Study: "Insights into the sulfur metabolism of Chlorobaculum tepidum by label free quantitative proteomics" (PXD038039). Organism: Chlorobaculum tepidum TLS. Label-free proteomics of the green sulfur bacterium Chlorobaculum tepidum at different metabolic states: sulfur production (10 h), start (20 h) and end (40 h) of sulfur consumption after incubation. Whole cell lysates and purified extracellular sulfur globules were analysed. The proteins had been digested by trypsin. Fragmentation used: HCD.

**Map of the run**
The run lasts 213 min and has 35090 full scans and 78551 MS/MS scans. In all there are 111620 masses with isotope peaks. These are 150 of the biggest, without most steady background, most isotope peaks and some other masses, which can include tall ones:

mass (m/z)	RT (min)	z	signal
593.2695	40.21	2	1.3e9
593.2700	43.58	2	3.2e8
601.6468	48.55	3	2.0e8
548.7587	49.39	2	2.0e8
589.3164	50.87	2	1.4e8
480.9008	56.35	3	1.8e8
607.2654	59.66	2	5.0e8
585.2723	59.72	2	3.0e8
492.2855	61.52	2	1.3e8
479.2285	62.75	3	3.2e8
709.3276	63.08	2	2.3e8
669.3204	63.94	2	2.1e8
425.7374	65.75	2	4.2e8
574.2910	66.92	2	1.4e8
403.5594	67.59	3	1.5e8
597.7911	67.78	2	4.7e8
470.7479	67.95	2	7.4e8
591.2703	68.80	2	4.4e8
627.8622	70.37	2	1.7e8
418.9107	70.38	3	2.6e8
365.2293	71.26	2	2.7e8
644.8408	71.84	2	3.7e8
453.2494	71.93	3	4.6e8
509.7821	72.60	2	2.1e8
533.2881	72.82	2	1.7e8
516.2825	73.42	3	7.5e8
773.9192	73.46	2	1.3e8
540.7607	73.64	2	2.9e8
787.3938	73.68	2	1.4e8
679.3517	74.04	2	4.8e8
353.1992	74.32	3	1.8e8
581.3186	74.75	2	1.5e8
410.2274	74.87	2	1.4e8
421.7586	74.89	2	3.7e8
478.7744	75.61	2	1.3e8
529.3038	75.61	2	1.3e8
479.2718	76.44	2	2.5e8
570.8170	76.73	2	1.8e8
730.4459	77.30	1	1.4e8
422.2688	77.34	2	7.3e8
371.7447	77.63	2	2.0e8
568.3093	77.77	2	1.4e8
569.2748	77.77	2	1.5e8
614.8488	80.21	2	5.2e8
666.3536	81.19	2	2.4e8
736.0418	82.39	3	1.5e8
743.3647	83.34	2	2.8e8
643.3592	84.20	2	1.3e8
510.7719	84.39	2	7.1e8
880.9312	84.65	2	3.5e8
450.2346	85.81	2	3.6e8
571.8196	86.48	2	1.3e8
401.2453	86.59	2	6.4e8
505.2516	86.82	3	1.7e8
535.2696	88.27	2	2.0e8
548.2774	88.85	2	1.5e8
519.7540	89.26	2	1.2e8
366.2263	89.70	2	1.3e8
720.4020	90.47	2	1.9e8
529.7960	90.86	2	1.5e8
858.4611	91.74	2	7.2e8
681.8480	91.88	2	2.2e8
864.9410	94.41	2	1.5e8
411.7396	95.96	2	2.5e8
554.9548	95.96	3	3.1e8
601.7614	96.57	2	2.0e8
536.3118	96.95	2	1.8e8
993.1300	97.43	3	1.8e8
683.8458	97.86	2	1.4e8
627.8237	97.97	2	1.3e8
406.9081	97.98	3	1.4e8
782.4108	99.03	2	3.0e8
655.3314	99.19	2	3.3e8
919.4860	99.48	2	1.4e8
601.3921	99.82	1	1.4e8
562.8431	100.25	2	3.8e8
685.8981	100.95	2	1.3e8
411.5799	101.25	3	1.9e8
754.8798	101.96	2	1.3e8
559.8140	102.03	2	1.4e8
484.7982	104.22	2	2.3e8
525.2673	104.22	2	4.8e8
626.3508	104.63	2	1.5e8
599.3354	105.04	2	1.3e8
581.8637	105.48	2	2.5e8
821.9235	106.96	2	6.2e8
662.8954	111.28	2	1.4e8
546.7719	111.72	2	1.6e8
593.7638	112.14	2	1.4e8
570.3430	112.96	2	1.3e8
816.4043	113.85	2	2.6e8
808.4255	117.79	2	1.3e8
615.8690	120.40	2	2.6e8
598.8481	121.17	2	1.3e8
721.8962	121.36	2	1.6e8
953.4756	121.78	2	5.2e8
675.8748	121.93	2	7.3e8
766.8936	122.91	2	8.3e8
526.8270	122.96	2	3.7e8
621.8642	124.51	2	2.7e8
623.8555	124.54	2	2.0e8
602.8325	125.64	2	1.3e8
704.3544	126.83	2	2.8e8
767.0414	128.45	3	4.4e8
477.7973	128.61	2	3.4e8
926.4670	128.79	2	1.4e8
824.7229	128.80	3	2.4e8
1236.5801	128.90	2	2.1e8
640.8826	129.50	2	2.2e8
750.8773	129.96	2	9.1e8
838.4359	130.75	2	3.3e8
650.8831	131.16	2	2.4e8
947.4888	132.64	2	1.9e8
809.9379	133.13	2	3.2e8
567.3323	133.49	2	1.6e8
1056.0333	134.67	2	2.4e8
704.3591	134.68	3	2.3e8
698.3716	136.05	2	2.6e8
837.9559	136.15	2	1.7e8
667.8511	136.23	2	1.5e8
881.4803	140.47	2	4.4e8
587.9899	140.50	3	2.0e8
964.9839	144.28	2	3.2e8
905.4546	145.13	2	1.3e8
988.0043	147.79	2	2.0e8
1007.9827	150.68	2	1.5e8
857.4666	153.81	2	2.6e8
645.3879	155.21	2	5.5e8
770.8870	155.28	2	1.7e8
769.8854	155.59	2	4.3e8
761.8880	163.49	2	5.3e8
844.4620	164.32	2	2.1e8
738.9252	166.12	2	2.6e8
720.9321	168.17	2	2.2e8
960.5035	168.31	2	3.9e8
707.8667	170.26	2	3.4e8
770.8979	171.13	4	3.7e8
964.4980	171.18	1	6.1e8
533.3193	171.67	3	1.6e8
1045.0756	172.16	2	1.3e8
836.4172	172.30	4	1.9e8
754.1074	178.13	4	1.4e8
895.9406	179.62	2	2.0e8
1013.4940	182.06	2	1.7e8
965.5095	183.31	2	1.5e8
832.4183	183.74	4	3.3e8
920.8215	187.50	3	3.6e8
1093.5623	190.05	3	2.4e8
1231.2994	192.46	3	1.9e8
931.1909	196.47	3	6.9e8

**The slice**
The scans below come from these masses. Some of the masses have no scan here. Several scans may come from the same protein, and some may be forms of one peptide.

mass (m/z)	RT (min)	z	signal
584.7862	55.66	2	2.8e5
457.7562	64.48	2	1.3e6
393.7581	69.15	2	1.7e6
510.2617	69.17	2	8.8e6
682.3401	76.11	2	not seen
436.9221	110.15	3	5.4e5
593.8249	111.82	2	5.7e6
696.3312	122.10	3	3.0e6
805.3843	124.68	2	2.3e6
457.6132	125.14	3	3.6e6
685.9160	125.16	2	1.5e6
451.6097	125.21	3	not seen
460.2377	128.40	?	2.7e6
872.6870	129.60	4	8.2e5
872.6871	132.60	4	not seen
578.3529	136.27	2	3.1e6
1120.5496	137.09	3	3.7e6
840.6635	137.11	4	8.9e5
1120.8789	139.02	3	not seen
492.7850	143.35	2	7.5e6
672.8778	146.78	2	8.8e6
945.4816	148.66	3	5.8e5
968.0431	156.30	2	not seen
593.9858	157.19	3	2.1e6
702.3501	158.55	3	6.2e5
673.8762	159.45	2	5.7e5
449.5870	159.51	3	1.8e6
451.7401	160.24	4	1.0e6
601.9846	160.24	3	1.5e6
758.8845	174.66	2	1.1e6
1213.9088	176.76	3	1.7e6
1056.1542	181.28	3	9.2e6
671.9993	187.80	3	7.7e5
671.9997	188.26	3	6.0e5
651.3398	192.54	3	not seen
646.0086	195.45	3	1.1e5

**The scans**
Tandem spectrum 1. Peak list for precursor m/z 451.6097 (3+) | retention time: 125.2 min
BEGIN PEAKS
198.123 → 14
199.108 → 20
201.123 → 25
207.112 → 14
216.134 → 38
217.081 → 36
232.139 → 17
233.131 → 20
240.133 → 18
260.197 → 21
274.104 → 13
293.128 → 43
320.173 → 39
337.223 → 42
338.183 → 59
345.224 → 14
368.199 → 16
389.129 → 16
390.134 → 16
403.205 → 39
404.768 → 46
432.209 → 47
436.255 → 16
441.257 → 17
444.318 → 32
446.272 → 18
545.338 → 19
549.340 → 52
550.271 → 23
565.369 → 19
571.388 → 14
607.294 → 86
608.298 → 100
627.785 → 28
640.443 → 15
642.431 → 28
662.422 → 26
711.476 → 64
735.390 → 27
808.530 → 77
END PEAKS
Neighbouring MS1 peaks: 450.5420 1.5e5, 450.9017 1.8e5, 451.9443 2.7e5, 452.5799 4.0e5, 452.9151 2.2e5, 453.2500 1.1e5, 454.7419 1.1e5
Interpretation: SKTDIPAT[Dehydrated]IALLK
Probability: 0.85
Marked peaks: 260.197 y2 | 444.318 y4 | 640.443 y6 | 711.476 y7 | 808.530 y8 | 404.768 y8^2 | 216.134 b2 | 432.209 b4 | 198.123 b2-H2O | 199.108 b2-NH3 | 436.255 internal-PAT[Dehydrated]IA | 549.340 internal-PAT[Dehydrated]IAL

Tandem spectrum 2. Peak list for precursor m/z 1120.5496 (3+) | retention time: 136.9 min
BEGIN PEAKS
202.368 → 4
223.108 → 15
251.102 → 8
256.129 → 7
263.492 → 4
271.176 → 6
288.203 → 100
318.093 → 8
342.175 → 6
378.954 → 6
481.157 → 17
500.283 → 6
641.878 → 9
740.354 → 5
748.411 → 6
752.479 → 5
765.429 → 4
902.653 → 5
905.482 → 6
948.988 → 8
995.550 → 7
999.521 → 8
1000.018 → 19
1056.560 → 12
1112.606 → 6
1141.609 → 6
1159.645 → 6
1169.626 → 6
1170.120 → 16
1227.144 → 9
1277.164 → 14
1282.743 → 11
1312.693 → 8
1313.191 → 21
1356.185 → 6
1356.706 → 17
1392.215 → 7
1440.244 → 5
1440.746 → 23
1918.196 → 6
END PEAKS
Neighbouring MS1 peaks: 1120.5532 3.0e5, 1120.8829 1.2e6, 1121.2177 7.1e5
Interpretation: YSDDPASATNGGLITSGSGNPDLEVATLRPDLR
Probability: 0.90
Marked peaks: 288.203 y2 | 500.283 y4 | 1282.743 y11 | 641.878 y11^2 | 905.482 y17^2 | 948.988 y18^2 | 999.521 y19^2 | 1112.606 y21^2 | 1169.626 y23^2 | 1277.164 y25^2 | 1312.693 y26^2 | 1356.185 y27^2 | 1440.244 y29^2 | 251.102 b2 | 481.157 b4 | 271.176 y2-NH3 | 223.108 a2 | 256.129 internal-PAS | 318.093 internal-SDD | 342.175 internal-NGGL | 1170.120 y23^2 M+1 | 1313.191 y26^2 M+1

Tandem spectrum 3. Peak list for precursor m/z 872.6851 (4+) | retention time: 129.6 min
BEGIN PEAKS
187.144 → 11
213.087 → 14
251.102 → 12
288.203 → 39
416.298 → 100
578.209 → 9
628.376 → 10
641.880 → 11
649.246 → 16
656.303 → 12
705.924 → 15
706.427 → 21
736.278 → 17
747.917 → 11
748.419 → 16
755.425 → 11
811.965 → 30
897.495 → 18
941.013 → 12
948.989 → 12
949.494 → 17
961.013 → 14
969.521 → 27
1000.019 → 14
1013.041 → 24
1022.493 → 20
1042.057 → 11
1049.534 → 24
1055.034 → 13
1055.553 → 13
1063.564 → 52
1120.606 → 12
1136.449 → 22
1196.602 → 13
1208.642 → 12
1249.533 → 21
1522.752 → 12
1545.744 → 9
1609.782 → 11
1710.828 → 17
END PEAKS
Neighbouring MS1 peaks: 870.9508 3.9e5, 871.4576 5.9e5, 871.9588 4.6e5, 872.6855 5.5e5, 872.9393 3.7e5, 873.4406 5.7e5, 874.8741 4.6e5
Relative to scan 2, this peptide measures about 128.08 Da heavier. Shared peaks include scan 2's b2. Shifted by that mass, divided by the ion's charge: that scan's y2 to 416.298 (y3 here), y4 to 628.376 (y5 here), y11^2 to 705.924 (y12^2 here), y17^2 to 969.521 (y18^2 here), y18^2 to 1013.041 (y19^2 here).
Interpretation: YSDDPASATNGGLITSGSGNPDLEVATLRPDLRK
Probability: 0.90
Marked peaks: 416.298 y3 | 628.376 y5 | 705.924 y12^2 | 811.965 y14^2 | 897.495 y16^2 | 941.013 y17^2 | 969.521 y18^2 | 1013.041 y19^2 | 1063.564 y20^2 | 251.102 b2 | 578.209 b5 | 649.246 b6 | 736.278 b7 | 1136.449 b12 | 1249.533 b13 | 961.013 y18-NH3^2 | 213.087 internal-DP | 706.427 y12^2 M+1

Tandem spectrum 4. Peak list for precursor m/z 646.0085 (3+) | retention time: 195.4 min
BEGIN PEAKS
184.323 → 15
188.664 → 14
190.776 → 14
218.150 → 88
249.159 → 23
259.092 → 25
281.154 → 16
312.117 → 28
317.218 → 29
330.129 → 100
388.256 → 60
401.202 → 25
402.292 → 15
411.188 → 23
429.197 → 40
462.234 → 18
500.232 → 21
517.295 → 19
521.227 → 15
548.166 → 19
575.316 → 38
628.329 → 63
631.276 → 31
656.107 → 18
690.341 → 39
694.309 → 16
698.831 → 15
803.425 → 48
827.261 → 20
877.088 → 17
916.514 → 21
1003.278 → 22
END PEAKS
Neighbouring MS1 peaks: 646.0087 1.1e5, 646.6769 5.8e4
Interpretation: MAEADLILYLLDLGTER
Probability: 0.90
Marked peaks: 462.234 y4 | 575.316 y5 | 690.341 y6 | 803.425 y7 | 916.514 y8 | 631.276 b6 | 401.202 internal-LGTE | 429.197 internal-EADL

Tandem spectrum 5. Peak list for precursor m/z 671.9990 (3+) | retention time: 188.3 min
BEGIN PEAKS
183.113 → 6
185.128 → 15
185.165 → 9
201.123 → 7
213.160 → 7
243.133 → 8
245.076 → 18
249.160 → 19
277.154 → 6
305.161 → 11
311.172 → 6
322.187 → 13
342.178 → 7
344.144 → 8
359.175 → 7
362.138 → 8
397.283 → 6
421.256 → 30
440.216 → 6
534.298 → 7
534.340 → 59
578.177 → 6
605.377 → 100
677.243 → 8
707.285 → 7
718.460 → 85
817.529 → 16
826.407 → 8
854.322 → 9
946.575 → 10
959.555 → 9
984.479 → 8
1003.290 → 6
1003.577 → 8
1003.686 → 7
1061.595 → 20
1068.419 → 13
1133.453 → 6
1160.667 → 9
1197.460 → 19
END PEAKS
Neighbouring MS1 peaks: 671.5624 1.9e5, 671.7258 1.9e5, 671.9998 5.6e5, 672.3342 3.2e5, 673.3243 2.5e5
Interpretation: LYDGEEM[Oxidation]VDEVIALVFR
Probability: 0.99
Marked peaks: 322.187 y2 | 421.256 y3 | 534.340 y4 | 605.377 y5 | 718.460 y6 | 817.529 y7 | 946.575 y8 | 1061.595 y9 | 1160.667 y10 | 277.154 b2 | 707.285 b6 | 854.322 b7 | 1068.419 b9 | 1197.460 b10 | 305.161 y2-NH3 | 249.160 a2 | 185.128 internal-IA | 185.165 internal-VI-CO | 213.160 internal-VI | 245.076 internal-DE | 344.144 internal-VDE | 362.138 internal-M[Oxidation]VD | 397.283 internal-VIAL

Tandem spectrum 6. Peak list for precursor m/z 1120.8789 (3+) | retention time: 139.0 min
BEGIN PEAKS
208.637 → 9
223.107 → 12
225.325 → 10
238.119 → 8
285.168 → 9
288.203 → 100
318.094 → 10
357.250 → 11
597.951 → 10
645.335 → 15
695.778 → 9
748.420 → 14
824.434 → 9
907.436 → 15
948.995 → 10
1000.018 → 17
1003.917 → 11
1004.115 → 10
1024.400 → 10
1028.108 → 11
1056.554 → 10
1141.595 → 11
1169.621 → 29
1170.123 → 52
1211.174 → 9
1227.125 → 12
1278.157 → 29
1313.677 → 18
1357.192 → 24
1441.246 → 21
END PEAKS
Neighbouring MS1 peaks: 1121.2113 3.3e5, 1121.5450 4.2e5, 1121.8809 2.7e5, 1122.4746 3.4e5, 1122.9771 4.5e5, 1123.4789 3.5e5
Interpretation: YSDDPASATN[Deamidated]GGLITSGSGNPDLEVATLRPDLR
Probability: 0.20
Competing matches: YSDDPASATNGGLITSGSGN[Deamidated]PDLEVATLRPDLR (0.15)
The doubt is over which residue is modified.
Marked peaks (first sequence): 288.203 y2 | 948.995 y18^2 | 1169.621 y23^2 | 1227.125 y24^2 | 824.434 y15-H2O^2 | 223.107 a2 | 318.094 internal-SDD | 1170.123 y23^2 M+1

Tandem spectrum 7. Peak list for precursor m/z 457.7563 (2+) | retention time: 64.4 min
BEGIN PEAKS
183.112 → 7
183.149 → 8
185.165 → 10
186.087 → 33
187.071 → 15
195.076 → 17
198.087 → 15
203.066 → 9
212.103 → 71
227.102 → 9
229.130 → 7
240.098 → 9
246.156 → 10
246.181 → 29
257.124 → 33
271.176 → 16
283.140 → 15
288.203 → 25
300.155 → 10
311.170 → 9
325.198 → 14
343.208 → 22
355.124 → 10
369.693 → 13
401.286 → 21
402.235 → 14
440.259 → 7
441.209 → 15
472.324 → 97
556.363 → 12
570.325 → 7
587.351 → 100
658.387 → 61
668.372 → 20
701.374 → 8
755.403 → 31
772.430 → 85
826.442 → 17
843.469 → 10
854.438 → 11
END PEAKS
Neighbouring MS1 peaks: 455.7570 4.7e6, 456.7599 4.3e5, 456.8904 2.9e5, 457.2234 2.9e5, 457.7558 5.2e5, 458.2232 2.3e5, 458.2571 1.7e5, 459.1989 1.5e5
Interpretation: AANADALIR
Probability: 0.99
Marked peaks: 288.203 y2 | 401.286 y3 | 472.324 y4 | 587.351 y5 | 658.387 y6 | 772.430 y7 | 843.469 y8 | 257.124 b3 | 271.176 y2-NH3 | 570.325 y5-NH3 | 755.403 y7-NH3 | 826.442 y8-NH3 | 240.098 b3-NH3 | 229.130 a3 | 186.087 internal-AN | 187.071 internal-AD | 300.155 internal-DAL

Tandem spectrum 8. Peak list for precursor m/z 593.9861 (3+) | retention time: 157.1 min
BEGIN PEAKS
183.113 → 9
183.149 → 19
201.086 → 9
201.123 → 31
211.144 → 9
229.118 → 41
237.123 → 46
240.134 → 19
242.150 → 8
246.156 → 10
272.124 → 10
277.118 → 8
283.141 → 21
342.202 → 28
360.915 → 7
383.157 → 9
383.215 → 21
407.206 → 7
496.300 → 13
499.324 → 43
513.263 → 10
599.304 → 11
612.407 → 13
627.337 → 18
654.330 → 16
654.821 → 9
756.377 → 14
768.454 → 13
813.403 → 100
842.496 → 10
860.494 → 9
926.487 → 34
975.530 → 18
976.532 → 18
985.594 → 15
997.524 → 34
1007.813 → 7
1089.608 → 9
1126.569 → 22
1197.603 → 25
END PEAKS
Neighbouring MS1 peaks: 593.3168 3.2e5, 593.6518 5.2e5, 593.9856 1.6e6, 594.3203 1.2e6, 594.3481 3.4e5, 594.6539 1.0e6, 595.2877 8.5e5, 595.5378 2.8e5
Interpretation: IDLLQAEAIGEMIHAR
Probability: 0.99
Marked peaks: 246.156 y2 | 383.215 y3 | 496.300 y4 | 627.337 y5 | 756.377 y6 | 813.403 y7 | 407.206 y7^2 | 926.487 y8 | 997.524 y9 | 1126.569 y10 | 1197.603 y11 | 599.304 y11^2 | 229.118 b2 | 342.202 b3 | 654.330 y12-H2O^2 | 654.821 y12-NH3^2 | 201.123 a2 | 201.086 internal-AE | 242.150 internal-LQ | 272.124 internal-AEA

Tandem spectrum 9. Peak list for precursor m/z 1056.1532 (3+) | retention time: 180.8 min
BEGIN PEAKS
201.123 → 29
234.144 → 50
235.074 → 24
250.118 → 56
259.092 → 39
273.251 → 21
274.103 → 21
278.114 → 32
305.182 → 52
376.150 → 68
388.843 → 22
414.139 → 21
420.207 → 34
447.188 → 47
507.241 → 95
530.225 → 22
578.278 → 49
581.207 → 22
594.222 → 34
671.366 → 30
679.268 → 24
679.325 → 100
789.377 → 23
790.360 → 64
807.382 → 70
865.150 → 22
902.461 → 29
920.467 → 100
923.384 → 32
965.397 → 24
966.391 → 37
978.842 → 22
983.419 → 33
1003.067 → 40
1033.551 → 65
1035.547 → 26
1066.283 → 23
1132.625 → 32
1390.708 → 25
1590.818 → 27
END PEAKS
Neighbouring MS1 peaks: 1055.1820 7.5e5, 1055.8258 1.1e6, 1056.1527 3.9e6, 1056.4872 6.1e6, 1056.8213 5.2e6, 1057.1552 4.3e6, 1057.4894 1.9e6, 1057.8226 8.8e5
Interpretation: unassigned
A peptide near this m/z would explain some peaks: NYNGFVEGTPYDAM[Oxidation]SLEEVIIQTASDASK/3 at m/z 1055.82, with 234.144 y2 | 278.114 b2 | 305.182 y3 | 420.207 y4 | 507.241 y5 | 578.278 y6 | 679.325 y7 | 807.382 y8 | 920.467 y9 | 1033.551 y10 | 1132.625 y11 | 1390.708 y13 | 1590.818 y15

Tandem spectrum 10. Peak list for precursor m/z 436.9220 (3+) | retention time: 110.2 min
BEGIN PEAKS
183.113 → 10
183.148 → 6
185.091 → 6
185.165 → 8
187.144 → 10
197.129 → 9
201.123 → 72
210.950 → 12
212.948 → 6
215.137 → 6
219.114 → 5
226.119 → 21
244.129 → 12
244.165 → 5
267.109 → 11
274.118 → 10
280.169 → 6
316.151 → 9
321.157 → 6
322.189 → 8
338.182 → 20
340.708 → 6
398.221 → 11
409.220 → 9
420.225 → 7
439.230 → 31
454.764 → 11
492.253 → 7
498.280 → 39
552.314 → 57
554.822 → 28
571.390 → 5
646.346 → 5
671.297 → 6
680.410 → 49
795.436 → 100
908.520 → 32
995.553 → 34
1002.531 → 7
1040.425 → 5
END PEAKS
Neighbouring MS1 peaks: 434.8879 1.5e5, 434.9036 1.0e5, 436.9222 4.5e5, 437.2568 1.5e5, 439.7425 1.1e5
Interpretation: TVLSIDKLTYR
Probability: 0.99
Marked peaks: 338.182 y2 | 439.230 y3 | 552.314 y4 | 680.410 y5 | 340.708 y5^2 | 795.436 y6 | 398.221 y6^2 | 908.520 y7 | 454.764 y7^2 | 995.553 y8 | 498.280 y8^2 | 554.822 y9^2 | 201.123 b2 | 321.157 y2-NH3 | 183.113 b2-H2O | 187.144 internal-LT-CO | 197.129 internal-LT-H2O | 215.137 internal-LT | 244.129 internal-DK | 316.151 internal-SID

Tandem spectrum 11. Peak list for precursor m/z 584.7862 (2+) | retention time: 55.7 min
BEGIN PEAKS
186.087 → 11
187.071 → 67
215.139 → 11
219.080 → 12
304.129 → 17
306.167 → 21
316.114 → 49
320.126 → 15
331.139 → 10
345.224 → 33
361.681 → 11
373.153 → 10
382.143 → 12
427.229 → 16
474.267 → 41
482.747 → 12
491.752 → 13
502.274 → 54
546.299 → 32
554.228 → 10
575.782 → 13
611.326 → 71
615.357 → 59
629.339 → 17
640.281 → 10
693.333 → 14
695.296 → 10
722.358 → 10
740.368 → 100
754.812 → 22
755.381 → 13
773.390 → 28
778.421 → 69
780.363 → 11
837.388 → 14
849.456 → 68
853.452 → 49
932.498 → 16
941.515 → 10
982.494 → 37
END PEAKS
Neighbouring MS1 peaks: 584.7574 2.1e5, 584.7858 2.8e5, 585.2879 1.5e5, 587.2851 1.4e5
Interpretation: GEEIEHEGIR
Probability: 0.90
Marked peaks: 345.224 y3 | 474.267 y4 | 611.326 y5 | 306.167 y5^2 | 740.368 y6 | 853.452 y7 | 427.229 y7^2 | 982.494 y8 | 491.752 y8^2 | 187.071 b2 | 316.114 b3 | 695.296 b6 | 722.358 y6-H2O | 361.681 y6-H2O^2 | 482.747 y8-H2O^2 | 575.782 parent-H2O^2

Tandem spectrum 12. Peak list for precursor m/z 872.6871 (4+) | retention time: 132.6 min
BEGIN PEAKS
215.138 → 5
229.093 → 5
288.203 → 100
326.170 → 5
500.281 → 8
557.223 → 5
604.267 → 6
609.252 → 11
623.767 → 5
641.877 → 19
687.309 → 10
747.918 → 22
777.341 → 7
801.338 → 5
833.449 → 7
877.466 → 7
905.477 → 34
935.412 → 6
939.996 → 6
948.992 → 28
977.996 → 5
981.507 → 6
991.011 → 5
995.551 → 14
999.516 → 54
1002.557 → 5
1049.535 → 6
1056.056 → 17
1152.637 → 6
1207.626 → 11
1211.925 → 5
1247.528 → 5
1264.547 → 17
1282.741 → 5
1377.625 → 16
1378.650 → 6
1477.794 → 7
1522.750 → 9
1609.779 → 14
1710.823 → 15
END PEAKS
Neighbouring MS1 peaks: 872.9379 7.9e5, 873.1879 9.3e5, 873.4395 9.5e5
Compared with scan 2, the neutral mass is about 128.09 Da heavier. Recurring here: that scan's y2, y4, y11, y11^2, y17^2, y18^2 and y19^2. Shifted by that mass: that scan's b4 to 609.252 (b5 here).
Interpretation: KYSDDPASATNGGLITSGSGNPDLEVATLRPDLR
Probability: 0.90
Marked peaks: 288.203 y2 | 500.281 y4 | 1282.741 y11 | 641.877 y11^2 | 747.918 y13^2 | 833.449 y15^2 | 905.477 y17^2 | 948.992 y18^2 | 999.516 y19^2 | 1056.056 y20^2 | 609.252 b5 | 777.341 b7 | 935.412 b9 | 604.267 b12^2 | 1264.547 b13 | 1377.625 b14 | 1152.637 y10-NH3 | 1477.794 y13-NH3 | 991.011 y19-NH3^2 | 1247.528 b13-NH3 | 623.767 b13-H2O^2 | 215.138 internal-IT | 229.093 internal-NGG | 326.170 internal-PDL

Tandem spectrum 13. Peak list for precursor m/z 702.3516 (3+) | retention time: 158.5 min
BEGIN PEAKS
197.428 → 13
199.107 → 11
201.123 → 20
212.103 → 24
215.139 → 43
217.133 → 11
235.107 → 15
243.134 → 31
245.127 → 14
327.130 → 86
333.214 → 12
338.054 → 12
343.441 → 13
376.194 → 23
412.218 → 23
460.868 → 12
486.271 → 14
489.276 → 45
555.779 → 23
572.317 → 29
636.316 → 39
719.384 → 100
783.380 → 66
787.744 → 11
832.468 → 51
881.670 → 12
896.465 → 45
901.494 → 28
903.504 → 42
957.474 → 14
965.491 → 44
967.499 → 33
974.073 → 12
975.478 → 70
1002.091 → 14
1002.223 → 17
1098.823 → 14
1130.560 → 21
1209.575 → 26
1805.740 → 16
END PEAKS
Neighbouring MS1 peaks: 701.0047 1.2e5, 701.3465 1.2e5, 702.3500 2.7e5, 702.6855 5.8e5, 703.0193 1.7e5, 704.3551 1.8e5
Interpretation: IESDKSAPFYALFM[Oxidation]LNSR
Probability: 0.90
Marked peaks: 376.194 y3 | 489.276 y4 | 636.316 y5 | 783.380 y6 | 896.465 y7 | 967.499 y8 | 1130.560 y9 | 243.134 b2 | 975.478 b9 | 1209.575 b11 | 245.127 y2-NH3 | 572.317 y5-CH4SO | 719.384 y6-CH4SO | 832.468 y7-CH4SO | 903.504 y8-CH4SO | 957.474 b9-H2O | 215.139 a2 | 235.107 internal-YA

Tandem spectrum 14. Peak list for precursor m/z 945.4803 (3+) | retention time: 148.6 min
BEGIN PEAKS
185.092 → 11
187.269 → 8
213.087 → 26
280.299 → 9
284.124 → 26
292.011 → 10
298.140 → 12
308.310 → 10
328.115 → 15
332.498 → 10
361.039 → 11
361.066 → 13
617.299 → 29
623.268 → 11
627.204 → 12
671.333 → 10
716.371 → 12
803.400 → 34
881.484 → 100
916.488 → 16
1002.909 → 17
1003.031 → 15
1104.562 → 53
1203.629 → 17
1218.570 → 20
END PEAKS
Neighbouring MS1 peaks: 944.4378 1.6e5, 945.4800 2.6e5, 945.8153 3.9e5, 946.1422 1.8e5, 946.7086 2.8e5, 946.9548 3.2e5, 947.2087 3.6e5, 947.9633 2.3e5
Interpretation: QLSQQHGLEVDPDALVSTLSVGEQQR
Probability: 0.60
Marked peaks: 617.299 y5 | 716.371 y6 | 803.400 y7 | 916.488 y8 | 1104.562 y10 | 1203.629 y11 | 1218.570 b11-NH3 | 284.124 internal-PDA | 328.115 internal-DPD

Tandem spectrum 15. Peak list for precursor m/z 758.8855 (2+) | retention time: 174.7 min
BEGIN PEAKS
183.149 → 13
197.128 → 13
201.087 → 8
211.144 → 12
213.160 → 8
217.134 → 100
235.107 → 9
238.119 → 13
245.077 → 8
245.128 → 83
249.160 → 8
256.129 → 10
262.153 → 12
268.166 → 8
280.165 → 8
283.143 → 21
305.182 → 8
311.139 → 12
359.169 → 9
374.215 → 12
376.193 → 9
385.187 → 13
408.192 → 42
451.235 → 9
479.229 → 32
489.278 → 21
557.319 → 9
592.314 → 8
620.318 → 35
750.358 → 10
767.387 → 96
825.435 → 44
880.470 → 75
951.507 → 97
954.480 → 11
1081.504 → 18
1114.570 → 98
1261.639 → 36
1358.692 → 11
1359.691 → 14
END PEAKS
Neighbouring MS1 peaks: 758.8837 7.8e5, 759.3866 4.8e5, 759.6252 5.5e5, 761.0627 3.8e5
Interpretation: SAPFYALFMLNSR
Probability: 0.99
Marked peaks: 262.153 y2 | 376.193 y3 | 489.278 y4 | 620.318 y5 | 767.387 y6 | 880.470 y7 | 951.507 y8 | 1114.570 y9 | 1261.639 y10 | 1358.692 y11 | 256.129 b3 | 359.169 y3-NH3 | 238.119 b3-H2O | 385.187 b4-H2O | 217.134 internal-PF-CO | 235.107 internal-YA | 245.128 internal-PF | 283.143 internal-FY-CO | 311.139 internal-FY | 408.192 internal-PFY | 479.229 internal-APFY | 592.314 internal-PFYAL | 1359.691 y11 M+1

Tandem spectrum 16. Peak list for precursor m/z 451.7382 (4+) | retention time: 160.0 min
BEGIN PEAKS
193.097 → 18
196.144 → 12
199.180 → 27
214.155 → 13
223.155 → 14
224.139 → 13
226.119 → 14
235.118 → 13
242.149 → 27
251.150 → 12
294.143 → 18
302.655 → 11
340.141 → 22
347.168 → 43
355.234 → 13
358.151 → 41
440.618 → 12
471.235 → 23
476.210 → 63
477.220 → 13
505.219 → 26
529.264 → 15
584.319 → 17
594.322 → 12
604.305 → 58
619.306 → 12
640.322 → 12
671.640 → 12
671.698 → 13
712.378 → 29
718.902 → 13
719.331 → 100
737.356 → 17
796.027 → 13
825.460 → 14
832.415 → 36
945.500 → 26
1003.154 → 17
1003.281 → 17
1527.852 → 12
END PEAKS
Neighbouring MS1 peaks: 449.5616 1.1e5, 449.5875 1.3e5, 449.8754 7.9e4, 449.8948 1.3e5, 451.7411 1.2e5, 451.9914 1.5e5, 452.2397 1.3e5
Interpretation: FGYHIIQLIDKEGDR
Probability: 0.99
Marked peaks: 347.168 y3 | 476.210 y4 | 604.305 y5 | 302.655 y5^2 | 719.331 y6 | 832.415 y7 | 945.500 y8 | 718.902 y12^2 | 505.219 b4 | 294.143 y5-NH3^2 | 214.155 internal-IQ-CO | 223.155 internal-HI-CO | 242.149 internal-IQ | 251.150 internal-HI | 355.234 internal-IIQ | 358.151 internal-GYH | 471.235 internal-GYHI

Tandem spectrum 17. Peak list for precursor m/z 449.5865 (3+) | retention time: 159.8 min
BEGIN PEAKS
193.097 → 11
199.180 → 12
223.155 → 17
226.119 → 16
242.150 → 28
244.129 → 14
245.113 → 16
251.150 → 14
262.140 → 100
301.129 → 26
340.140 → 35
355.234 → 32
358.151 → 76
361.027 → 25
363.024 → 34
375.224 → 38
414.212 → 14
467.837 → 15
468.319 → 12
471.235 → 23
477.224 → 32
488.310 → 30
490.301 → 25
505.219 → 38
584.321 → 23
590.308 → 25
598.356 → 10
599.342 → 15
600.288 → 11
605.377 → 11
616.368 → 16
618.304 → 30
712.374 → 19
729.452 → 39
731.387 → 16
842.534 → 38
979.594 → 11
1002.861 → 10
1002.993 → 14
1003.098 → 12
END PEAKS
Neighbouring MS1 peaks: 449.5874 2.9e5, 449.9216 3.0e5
Compared with scan 16, the neutral mass is about 457.19 Da lighter. Recurring here: that scan's b4. Shifted by that mass, divided by the ion's charge: that scan's y6 to 262.140 (y2 here), y7 to 375.224 (y3 here), y8 to 488.310 (y4 here), y12^2 to 490.301 (y8^2 here).
Interpretation: FGYHIIQLIDK
Probability: 0.99
Marked peaks: 262.140 y2 | 375.224 y3 | 488.310 y4 | 616.368 y5 | 729.452 y6 | 842.534 y7 | 979.594 y8 | 490.301 y8^2 | 505.219 b4 | 618.304 b5 | 731.387 b6 | 244.129 y2-H2O | 245.113 y2-NH3 | 598.356 y5-H2O | 599.342 y5-NH3 | 600.288 b5-H2O | 477.224 a4 | 590.308 a5 | 223.155 internal-HI-CO | 242.150 internal-IQ | 251.150 internal-HI | 301.129 internal-YH | 355.234 internal-IIQ | 358.151 internal-GYH | 414.212 internal-YHI | 468.319 internal-IIQL | 471.235 internal-GYHI

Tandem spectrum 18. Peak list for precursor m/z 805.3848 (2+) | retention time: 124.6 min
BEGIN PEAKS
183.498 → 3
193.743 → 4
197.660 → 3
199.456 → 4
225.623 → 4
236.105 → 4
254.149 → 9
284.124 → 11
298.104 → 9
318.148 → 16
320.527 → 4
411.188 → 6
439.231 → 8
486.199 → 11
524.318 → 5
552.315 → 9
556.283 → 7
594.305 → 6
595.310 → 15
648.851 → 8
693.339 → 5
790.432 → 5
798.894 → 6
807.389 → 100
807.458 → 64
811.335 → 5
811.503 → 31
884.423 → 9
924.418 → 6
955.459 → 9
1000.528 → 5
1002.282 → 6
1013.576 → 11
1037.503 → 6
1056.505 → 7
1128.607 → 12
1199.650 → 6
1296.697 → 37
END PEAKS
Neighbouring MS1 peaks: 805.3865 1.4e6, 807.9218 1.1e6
Interpretation: unidentified

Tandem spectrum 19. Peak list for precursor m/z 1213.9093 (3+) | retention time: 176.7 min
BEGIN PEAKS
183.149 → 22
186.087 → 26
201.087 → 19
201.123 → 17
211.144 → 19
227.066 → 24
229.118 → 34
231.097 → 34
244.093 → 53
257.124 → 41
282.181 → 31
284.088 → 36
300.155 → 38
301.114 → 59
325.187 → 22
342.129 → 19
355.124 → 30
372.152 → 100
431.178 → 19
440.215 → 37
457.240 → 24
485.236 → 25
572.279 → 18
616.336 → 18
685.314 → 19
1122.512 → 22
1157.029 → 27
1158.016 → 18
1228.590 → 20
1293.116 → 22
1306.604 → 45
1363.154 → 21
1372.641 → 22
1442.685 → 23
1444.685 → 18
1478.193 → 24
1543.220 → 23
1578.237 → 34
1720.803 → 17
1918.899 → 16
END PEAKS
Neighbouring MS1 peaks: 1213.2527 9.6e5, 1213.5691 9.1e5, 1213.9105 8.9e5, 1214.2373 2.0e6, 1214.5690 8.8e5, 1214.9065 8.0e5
Interpretation: none found

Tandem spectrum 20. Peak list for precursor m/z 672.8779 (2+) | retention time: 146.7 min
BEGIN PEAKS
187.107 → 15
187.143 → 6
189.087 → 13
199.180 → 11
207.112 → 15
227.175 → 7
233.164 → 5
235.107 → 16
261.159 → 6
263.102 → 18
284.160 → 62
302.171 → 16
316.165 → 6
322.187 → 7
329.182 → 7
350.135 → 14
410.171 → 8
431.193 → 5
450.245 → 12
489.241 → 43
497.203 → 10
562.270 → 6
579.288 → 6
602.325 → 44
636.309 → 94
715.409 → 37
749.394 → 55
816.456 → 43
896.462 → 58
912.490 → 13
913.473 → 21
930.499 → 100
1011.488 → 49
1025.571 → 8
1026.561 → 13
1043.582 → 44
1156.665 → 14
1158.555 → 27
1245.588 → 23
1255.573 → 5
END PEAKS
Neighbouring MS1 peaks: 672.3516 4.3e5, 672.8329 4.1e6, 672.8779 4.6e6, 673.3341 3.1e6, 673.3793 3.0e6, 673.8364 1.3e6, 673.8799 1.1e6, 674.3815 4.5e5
Interpretation: STLLNTLLGQER
Probability: 0.99
Marked peaks: 489.241 y4 | 602.325 y5 | 715.409 y6 | 816.456 y7 | 930.499 y8 | 1043.582 y9 | 1156.665 y10 | 189.087 b2 | 302.171 b3 | 912.490 y8-H2O | 913.473 y8-NH3 | 1025.571 y9-H2O | 1026.561 y9-NH3 | 284.160 b3-H2O | 199.180 internal-LL-CO | 227.175 internal-LL | 329.182 internal-LNT
Probable second peptide in the scan: VSFDFIGEQFR/2 at m/z 672.83, with 187.107 b2 | 322.187 y2 | 450.245 y3 | 579.288 y4 | 636.309 y5 | 749.394 y6 | 896.462 y7 | 1011.488 y8 | 1158.555 y9 | 1245.588 y10

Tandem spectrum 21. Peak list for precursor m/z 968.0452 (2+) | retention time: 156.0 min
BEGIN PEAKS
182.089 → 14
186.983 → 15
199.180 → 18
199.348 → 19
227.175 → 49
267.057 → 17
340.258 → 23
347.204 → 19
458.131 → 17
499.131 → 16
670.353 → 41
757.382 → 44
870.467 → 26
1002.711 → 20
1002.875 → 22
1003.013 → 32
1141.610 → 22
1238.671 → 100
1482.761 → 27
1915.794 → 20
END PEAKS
Interpretation: LLILDEPTAVLSPPETAR
Probability: 0.99
Marked peaks: 347.204 y3 | 670.353 y6 | 757.382 y7 | 870.467 y8 | 1141.610 y11 | 1238.671 y12 | 227.175 b2 | 340.258 b3 | 199.180 a2

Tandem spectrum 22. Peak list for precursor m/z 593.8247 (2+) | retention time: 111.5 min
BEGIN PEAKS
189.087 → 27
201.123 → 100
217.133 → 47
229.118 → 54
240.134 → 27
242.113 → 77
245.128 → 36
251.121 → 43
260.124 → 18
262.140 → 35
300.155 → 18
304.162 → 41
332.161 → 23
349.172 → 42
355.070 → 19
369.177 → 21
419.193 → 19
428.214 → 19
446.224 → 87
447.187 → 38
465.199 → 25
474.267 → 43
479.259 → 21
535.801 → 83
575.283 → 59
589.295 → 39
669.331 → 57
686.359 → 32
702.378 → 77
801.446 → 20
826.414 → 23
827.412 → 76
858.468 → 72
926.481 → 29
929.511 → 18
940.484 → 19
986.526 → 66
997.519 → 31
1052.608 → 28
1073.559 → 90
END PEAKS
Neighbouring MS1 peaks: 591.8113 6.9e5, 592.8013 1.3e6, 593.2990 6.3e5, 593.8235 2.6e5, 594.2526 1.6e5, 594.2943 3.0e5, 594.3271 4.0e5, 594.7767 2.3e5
Interpretation: ISGAGVLDLADR
Probability: 0.99
Marked peaks: 474.267 y4 | 589.295 y5 | 702.378 y6 | 801.446 y7 | 858.468 y8 | 929.511 y9 | 986.526 y10 | 1073.559 y11 | 201.123 b2 | 240.134 b3-H2O | 300.155 internal-DLA

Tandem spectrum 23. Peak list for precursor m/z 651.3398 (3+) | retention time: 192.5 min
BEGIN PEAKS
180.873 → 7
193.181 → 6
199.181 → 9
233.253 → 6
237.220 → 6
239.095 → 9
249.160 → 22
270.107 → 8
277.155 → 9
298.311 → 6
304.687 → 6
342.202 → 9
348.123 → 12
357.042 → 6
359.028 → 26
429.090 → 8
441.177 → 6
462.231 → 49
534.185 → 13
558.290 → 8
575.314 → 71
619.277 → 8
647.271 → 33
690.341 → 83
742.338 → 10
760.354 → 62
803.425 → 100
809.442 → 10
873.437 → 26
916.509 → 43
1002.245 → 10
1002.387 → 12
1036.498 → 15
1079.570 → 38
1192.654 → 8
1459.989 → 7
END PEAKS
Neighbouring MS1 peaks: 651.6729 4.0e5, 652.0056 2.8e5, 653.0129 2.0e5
Against scan 4, the neutral mass is about 15.99 Da heavier. Recurring here: that scan's y4, y5, y6, y7 and y8. Moved by the same mass: scan 4's b6 to 647.271.
Interpretation: M[Oxidation]AEADLILYLLDLGTER
Probability: 0.99
Marked peaks: 462.231 y4 | 575.314 y5 | 690.341 y6 | 803.425 y7 | 916.509 y8 | 1079.570 y9 | 1192.654 y10 | 348.123 b3 | 534.185 b5 | 647.271 b6 | 760.354 b7 | 873.437 b8 | 1036.498 b9 | 558.290 y5-NH3 | 742.338 b7-H2O | 809.442 b8-CH4SO | 619.277 a6 | 249.160 internal-LY-CO | 277.155 internal-LY | 342.202 internal-DLI

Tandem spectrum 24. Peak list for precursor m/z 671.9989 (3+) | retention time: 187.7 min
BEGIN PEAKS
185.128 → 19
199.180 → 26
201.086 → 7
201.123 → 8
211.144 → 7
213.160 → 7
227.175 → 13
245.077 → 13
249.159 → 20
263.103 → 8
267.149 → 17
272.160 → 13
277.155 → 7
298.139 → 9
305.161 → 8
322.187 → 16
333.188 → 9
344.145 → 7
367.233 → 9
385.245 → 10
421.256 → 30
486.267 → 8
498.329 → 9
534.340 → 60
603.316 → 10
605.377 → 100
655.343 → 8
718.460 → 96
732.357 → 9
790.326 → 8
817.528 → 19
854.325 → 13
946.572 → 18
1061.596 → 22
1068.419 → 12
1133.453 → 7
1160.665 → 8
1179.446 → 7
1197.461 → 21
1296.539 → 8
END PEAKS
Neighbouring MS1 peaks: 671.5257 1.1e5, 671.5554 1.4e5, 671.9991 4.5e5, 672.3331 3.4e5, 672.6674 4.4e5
Same precursor as scan 5. The peaks in common include that scan's y3, y4, y5, y6, y7, y8, y9 and y10.
Interpretation: LYDGEEM[Oxidation]VDEVIALVFR
Probability: 0.99
Marked peaks: 322.187 y2 | 421.256 y3 | 534.340 y4 | 605.377 y5 | 718.460 y6 | 817.528 y7 | 946.572 y8 | 1061.596 y9 | 1160.665 y10 | 277.155 b2 | 854.325 b7 | 1068.419 b9 | 1197.461 b10 | 1296.539 b11 | 305.161 y2-NH3 | 790.326 b7-CH4SO | 1179.446 b10-H2O | 249.159 a2 | 185.128 internal-IA | 213.160 internal-VI | 245.077 internal-DE | 344.145 internal-VDE

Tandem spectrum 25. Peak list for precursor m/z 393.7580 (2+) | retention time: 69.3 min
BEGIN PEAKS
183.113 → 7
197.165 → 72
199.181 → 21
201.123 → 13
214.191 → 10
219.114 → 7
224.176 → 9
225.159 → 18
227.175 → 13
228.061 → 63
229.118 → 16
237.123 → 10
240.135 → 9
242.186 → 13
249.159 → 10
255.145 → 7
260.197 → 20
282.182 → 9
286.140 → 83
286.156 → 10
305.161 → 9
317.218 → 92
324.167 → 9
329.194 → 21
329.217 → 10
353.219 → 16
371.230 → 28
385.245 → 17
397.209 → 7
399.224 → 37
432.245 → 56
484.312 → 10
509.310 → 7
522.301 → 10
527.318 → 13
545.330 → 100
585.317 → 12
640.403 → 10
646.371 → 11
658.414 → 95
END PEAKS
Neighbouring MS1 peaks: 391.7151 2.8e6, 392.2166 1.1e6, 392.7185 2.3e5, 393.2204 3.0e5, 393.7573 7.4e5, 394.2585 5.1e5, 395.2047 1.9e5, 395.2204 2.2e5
Interpretation: KIIDGLK
Probability: 0.99
Marked peaks: 260.197 y2 | 317.218 y3 | 432.245 y4 | 545.330 y5 | 658.414 y6 | 242.186 b2 | 527.318 b5 | 640.403 b6 | 224.176 b2-H2O | 225.159 b2-NH3 | 509.310 b5-H2O | 214.191 a2 | 385.245 parent-NH3^2 | 199.181 internal-II-CO | 201.123 internal-ID-CO | 227.175 internal-II | 229.118 internal-ID | 286.140 internal-IDG | 399.224 internal-IIDG

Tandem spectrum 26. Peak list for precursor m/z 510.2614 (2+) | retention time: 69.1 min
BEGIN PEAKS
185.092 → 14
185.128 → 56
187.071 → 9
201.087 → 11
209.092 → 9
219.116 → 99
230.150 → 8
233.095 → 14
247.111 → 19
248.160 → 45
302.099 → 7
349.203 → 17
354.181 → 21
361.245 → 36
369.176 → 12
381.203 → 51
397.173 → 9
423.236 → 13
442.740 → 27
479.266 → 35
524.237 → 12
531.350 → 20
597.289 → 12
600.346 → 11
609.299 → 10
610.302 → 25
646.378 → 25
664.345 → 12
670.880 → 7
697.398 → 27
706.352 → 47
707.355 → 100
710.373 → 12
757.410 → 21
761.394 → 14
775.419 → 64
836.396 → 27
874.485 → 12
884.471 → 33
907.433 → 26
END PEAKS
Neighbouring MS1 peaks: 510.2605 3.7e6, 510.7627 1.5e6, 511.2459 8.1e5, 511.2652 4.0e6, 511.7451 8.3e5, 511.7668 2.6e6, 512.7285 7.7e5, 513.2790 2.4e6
Interpretation: LAEPGEFTR
Probability: 0.90
Marked peaks: 423.236 y3 | 609.299 y5 | 706.352 y6 | 185.128 b2 | 597.289 b6

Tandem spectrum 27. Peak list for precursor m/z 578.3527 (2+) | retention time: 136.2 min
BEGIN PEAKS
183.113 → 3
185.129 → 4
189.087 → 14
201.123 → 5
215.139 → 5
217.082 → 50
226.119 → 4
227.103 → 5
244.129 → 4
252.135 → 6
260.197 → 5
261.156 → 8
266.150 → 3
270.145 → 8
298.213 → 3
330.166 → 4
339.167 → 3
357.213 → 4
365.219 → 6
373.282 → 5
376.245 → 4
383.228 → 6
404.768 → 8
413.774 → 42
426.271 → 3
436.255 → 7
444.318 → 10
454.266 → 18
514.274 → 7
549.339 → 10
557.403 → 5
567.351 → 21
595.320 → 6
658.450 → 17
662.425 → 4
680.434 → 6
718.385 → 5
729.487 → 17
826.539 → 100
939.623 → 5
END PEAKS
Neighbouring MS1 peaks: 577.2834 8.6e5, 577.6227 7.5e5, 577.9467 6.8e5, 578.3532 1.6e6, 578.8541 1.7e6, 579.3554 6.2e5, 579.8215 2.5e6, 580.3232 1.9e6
Interpretation: TDIPATIALLK
Probability: 0.99
Marked peaks: 260.197 y2 | 373.282 y3 | 444.318 y4 | 557.403 y5 | 658.450 y6 | 729.487 y7 | 826.539 y8 | 413.774 y8^2 | 939.623 y9 | 217.082 b2 | 330.166 b3 | 404.768 y8-H2O^2 | 189.087 a2 | 185.129 internal-IA | 215.139 internal-TI | 252.135 internal-PAT-H2O | 270.145 internal-PAT | 298.213 internal-IAL | 357.213 internal-ATIA | 383.228 internal-IPAT | 454.266 internal-PATIA | 567.351 internal-PATIAL

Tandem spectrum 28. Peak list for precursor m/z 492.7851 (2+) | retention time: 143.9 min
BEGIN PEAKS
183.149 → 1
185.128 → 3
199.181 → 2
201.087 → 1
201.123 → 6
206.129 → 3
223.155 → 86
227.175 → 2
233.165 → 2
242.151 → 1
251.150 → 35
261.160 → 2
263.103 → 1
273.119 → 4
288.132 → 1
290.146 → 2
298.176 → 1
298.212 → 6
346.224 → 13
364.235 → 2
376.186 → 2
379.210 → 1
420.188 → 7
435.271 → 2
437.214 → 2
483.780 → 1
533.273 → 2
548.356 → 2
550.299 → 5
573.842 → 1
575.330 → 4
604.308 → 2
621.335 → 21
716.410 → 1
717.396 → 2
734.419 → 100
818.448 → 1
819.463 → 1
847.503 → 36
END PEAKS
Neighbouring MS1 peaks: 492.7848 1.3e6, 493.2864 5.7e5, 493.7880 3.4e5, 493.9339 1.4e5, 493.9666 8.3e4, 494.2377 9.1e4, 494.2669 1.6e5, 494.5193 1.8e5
Interpretation: HILALFDR
Probability: 0.99
Marked peaks: 290.146 y2 | 437.214 y3 | 550.299 y4 | 621.335 y5 | 734.419 y6 | 847.503 y7 | 251.150 b2 | 364.235 b3 | 435.271 b4 | 548.356 b5 | 273.119 y2-NH3 | 420.188 y3-NH3 | 533.273 y4-NH3 | 604.308 y5-NH3 | 716.410 y6-H2O | 717.396 y6-NH3 | 346.224 b3-H2O | 223.155 a2 | 483.780 parent-H2O^2 | 185.128 internal-LA | 199.181 internal-IL-CO | 227.175 internal-IL | 233.165 internal-LF-CO | 261.160 internal-LF | 263.103 internal-FD | 298.212 internal-ILA | 376.186 internal-LFD

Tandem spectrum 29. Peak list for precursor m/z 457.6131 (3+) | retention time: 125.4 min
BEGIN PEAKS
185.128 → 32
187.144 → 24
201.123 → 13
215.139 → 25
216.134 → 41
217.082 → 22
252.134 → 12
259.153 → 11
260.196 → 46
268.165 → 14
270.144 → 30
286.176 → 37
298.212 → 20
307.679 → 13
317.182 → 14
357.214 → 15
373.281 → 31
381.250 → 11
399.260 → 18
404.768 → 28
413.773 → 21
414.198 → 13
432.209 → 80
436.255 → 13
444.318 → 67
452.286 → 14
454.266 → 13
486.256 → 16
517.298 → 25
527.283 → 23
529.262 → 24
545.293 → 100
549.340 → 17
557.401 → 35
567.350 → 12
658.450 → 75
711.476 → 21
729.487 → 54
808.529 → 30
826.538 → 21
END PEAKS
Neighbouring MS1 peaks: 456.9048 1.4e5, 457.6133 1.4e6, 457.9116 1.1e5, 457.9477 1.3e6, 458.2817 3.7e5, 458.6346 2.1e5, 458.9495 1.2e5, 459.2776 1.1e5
Compared with scan 1, the neutral mass is about 18.01 Da heavier. Shared peaks include scan 1's b2, b4, y2 and y4. Shifted by that mass, divided by the ion's charge: scan 1's y6 to 658.450, y7 to 729.487, y8 to 826.538, y8^2 to 413.773.
Interpretation: SKTDIPATIALLK
Probability: 0.99
Marked peaks: 260.196 y2 | 373.281 y3 | 187.144 y3^2 | 444.318 y4 | 557.401 y5 | 658.450 y6 | 729.487 y7 | 826.538 y8 | 413.773 y8^2 | 216.134 b2 | 317.182 b3 | 432.209 b4 | 545.293 b5 | 711.476 y7-H2O | 808.529 y8-H2O | 404.768 y8-H2O^2 | 414.198 b4-H2O | 527.283 b5-H2O | 517.298 a5 | 185.128 internal-IA | 215.139 internal-TI | 217.082 internal-TD | 252.134 internal-PAT-H2O | 268.165 internal-ATI-H2O | 270.144 internal-PAT | 286.176 internal-ATI | 298.212 internal-IAL | 357.214 internal-ATIA | 399.260 internal-TIAL | 454.266 internal-PATIA | 567.350 internal-PATIAL

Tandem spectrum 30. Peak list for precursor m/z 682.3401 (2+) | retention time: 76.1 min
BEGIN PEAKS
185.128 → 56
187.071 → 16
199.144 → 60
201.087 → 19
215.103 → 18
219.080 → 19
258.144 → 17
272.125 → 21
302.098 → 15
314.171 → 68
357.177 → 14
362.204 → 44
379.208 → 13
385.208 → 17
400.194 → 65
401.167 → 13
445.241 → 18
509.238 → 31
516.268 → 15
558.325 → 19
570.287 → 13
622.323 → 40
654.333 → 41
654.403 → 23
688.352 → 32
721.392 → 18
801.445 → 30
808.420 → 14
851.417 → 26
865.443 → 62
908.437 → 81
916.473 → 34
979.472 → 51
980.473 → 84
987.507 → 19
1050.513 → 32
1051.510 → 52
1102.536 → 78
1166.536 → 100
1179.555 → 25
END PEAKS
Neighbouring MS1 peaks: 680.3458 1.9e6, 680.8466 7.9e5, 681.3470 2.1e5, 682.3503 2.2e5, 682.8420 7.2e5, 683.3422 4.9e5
Interpretation: LAEAAGYTAHFGR
Probability: 0.99
Marked peaks: 379.208 y3 | 516.268 y4 | 688.352 y6 | 851.417 y7 | 908.437 y8 | 979.472 y9 | 1050.513 y10 | 1179.555 y11 | 185.128 b2 | 314.171 b3 | 385.208 b4 | 272.125 internal-AEA
Probable second peptide in the scan: VVDADGSVLM[Oxidation]SQK/2 at m/z 682.84, with 199.144 b2 | 362.204 y3 | 509.238 y4 | 622.323 y5 | 721.392 y6 | 808.420 y7 | 865.443 y8 | 980.473 y9 | 1051.510 y10 | 1166.536 y11

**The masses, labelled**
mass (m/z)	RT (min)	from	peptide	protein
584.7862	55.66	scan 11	GEEIEHEGIR	mnmE
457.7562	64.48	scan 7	AANADALIR	mnmE
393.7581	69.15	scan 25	KIIDGLK	surA
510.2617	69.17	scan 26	LAEPGEFTR	mnmE
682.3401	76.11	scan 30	LAEAAGYTAHFGR	mnmE
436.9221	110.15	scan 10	TVLSIDKLTYR	ABC transporter, ATP-binding protein (Q4W545)
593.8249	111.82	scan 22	ISGAGVLDLADR	mnmE
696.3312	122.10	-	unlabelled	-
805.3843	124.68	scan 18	unlabelled	-
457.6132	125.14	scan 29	SKTDIPATIALLK	surA
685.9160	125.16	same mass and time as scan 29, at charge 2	SKTDIPATIALLK	surA
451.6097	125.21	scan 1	SKTDIPAT[Dehydrated]IALLK	surA
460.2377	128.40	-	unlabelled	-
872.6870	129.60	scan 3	YSDDPASATNGGLITSGSGNPDLEVATLRPDLRK	surA
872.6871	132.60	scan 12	KYSDDPASATNGGLITSGSGNPDLEVATLRPDLR	surA
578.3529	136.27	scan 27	TDIPATIALLK	surA
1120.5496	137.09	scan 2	YSDDPASATNGGLITSGSGNPDLEVATLRPDLR	surA
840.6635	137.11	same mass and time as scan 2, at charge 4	YSDDPASATNGGLITSGSGNPDLEVATLRPDLR	surA
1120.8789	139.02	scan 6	YSDDPASATN[Deamidated]GGLITSGSGNPDLEVATLRPDLR (only a guess)	surA, if the peptide is right
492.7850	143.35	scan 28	HILALFDR	surA
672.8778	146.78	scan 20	STLLNTLLGQER	mnmE
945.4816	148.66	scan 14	QLSQQHGLEVDPDALVSTLSVGEQQR (uncertain)	ABC transporter, ATP-binding protein (Q4W545), if the peptide is right
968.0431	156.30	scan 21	LLILDEPTAVLSPPETAR	ABC transporter, ATP-binding protein (Q4W545)
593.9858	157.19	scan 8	IDLLQAEAIGEMIHAR	mnmE
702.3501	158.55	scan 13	IESDKSAPFYALFM[Oxidation]LNSR	surA
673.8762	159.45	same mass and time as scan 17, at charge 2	FGYHIIQLIDK	surA
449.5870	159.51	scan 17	FGYHIIQLIDK	surA
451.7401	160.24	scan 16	FGYHIIQLIDKEGDR	surA
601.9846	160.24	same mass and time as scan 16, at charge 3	FGYHIIQLIDKEGDR	surA
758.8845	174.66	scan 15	SAPFYALFMLNSR	surA
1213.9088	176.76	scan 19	unlabelled	-
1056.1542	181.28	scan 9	unlabelled	-
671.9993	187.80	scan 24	LYDGEEM[Oxidation]VDEVIALVFR	mnmE
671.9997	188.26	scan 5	LYDGEEM[Oxidation]VDEVIALVFR	mnmE
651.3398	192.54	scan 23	M[Oxidation]AEADLILYLLDLGTER	mnmE
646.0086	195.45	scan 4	MAEADLILYLLDLGTER	mnmE

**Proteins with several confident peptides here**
- Scans 1, 2, 3, 12, 13, 15, 16, 17, 25, 27, 28 and 29: 11 peptides of Peptidyl-prolyl cis-trans isomerase SurA (surA, Q8KAA2). These scans cover residues 265-279, 284-304, 323-363 and 374-391 of its 438 residues. Scan 6 may belong here too.
- Scans 4, 5, 7, 8, 11, 20, 22, 23, 24, 26 and 30: 9 peptides of tRNA modification GTPase MnmE (mnmE, Q8KAS1). These scans cover residues 32-43, 54-83, 119-127, 135-150, 244-255, 292-301, 307-323 and 353-361 of its 473 residues.
- Scans 10 and 21: 2 peptides of ABC transporter, ATP-binding protein (CT1197.1, Q4W545). These scans cover residues 160-177 and 254-264 of its 511 residues. Scan 14 may belong here too.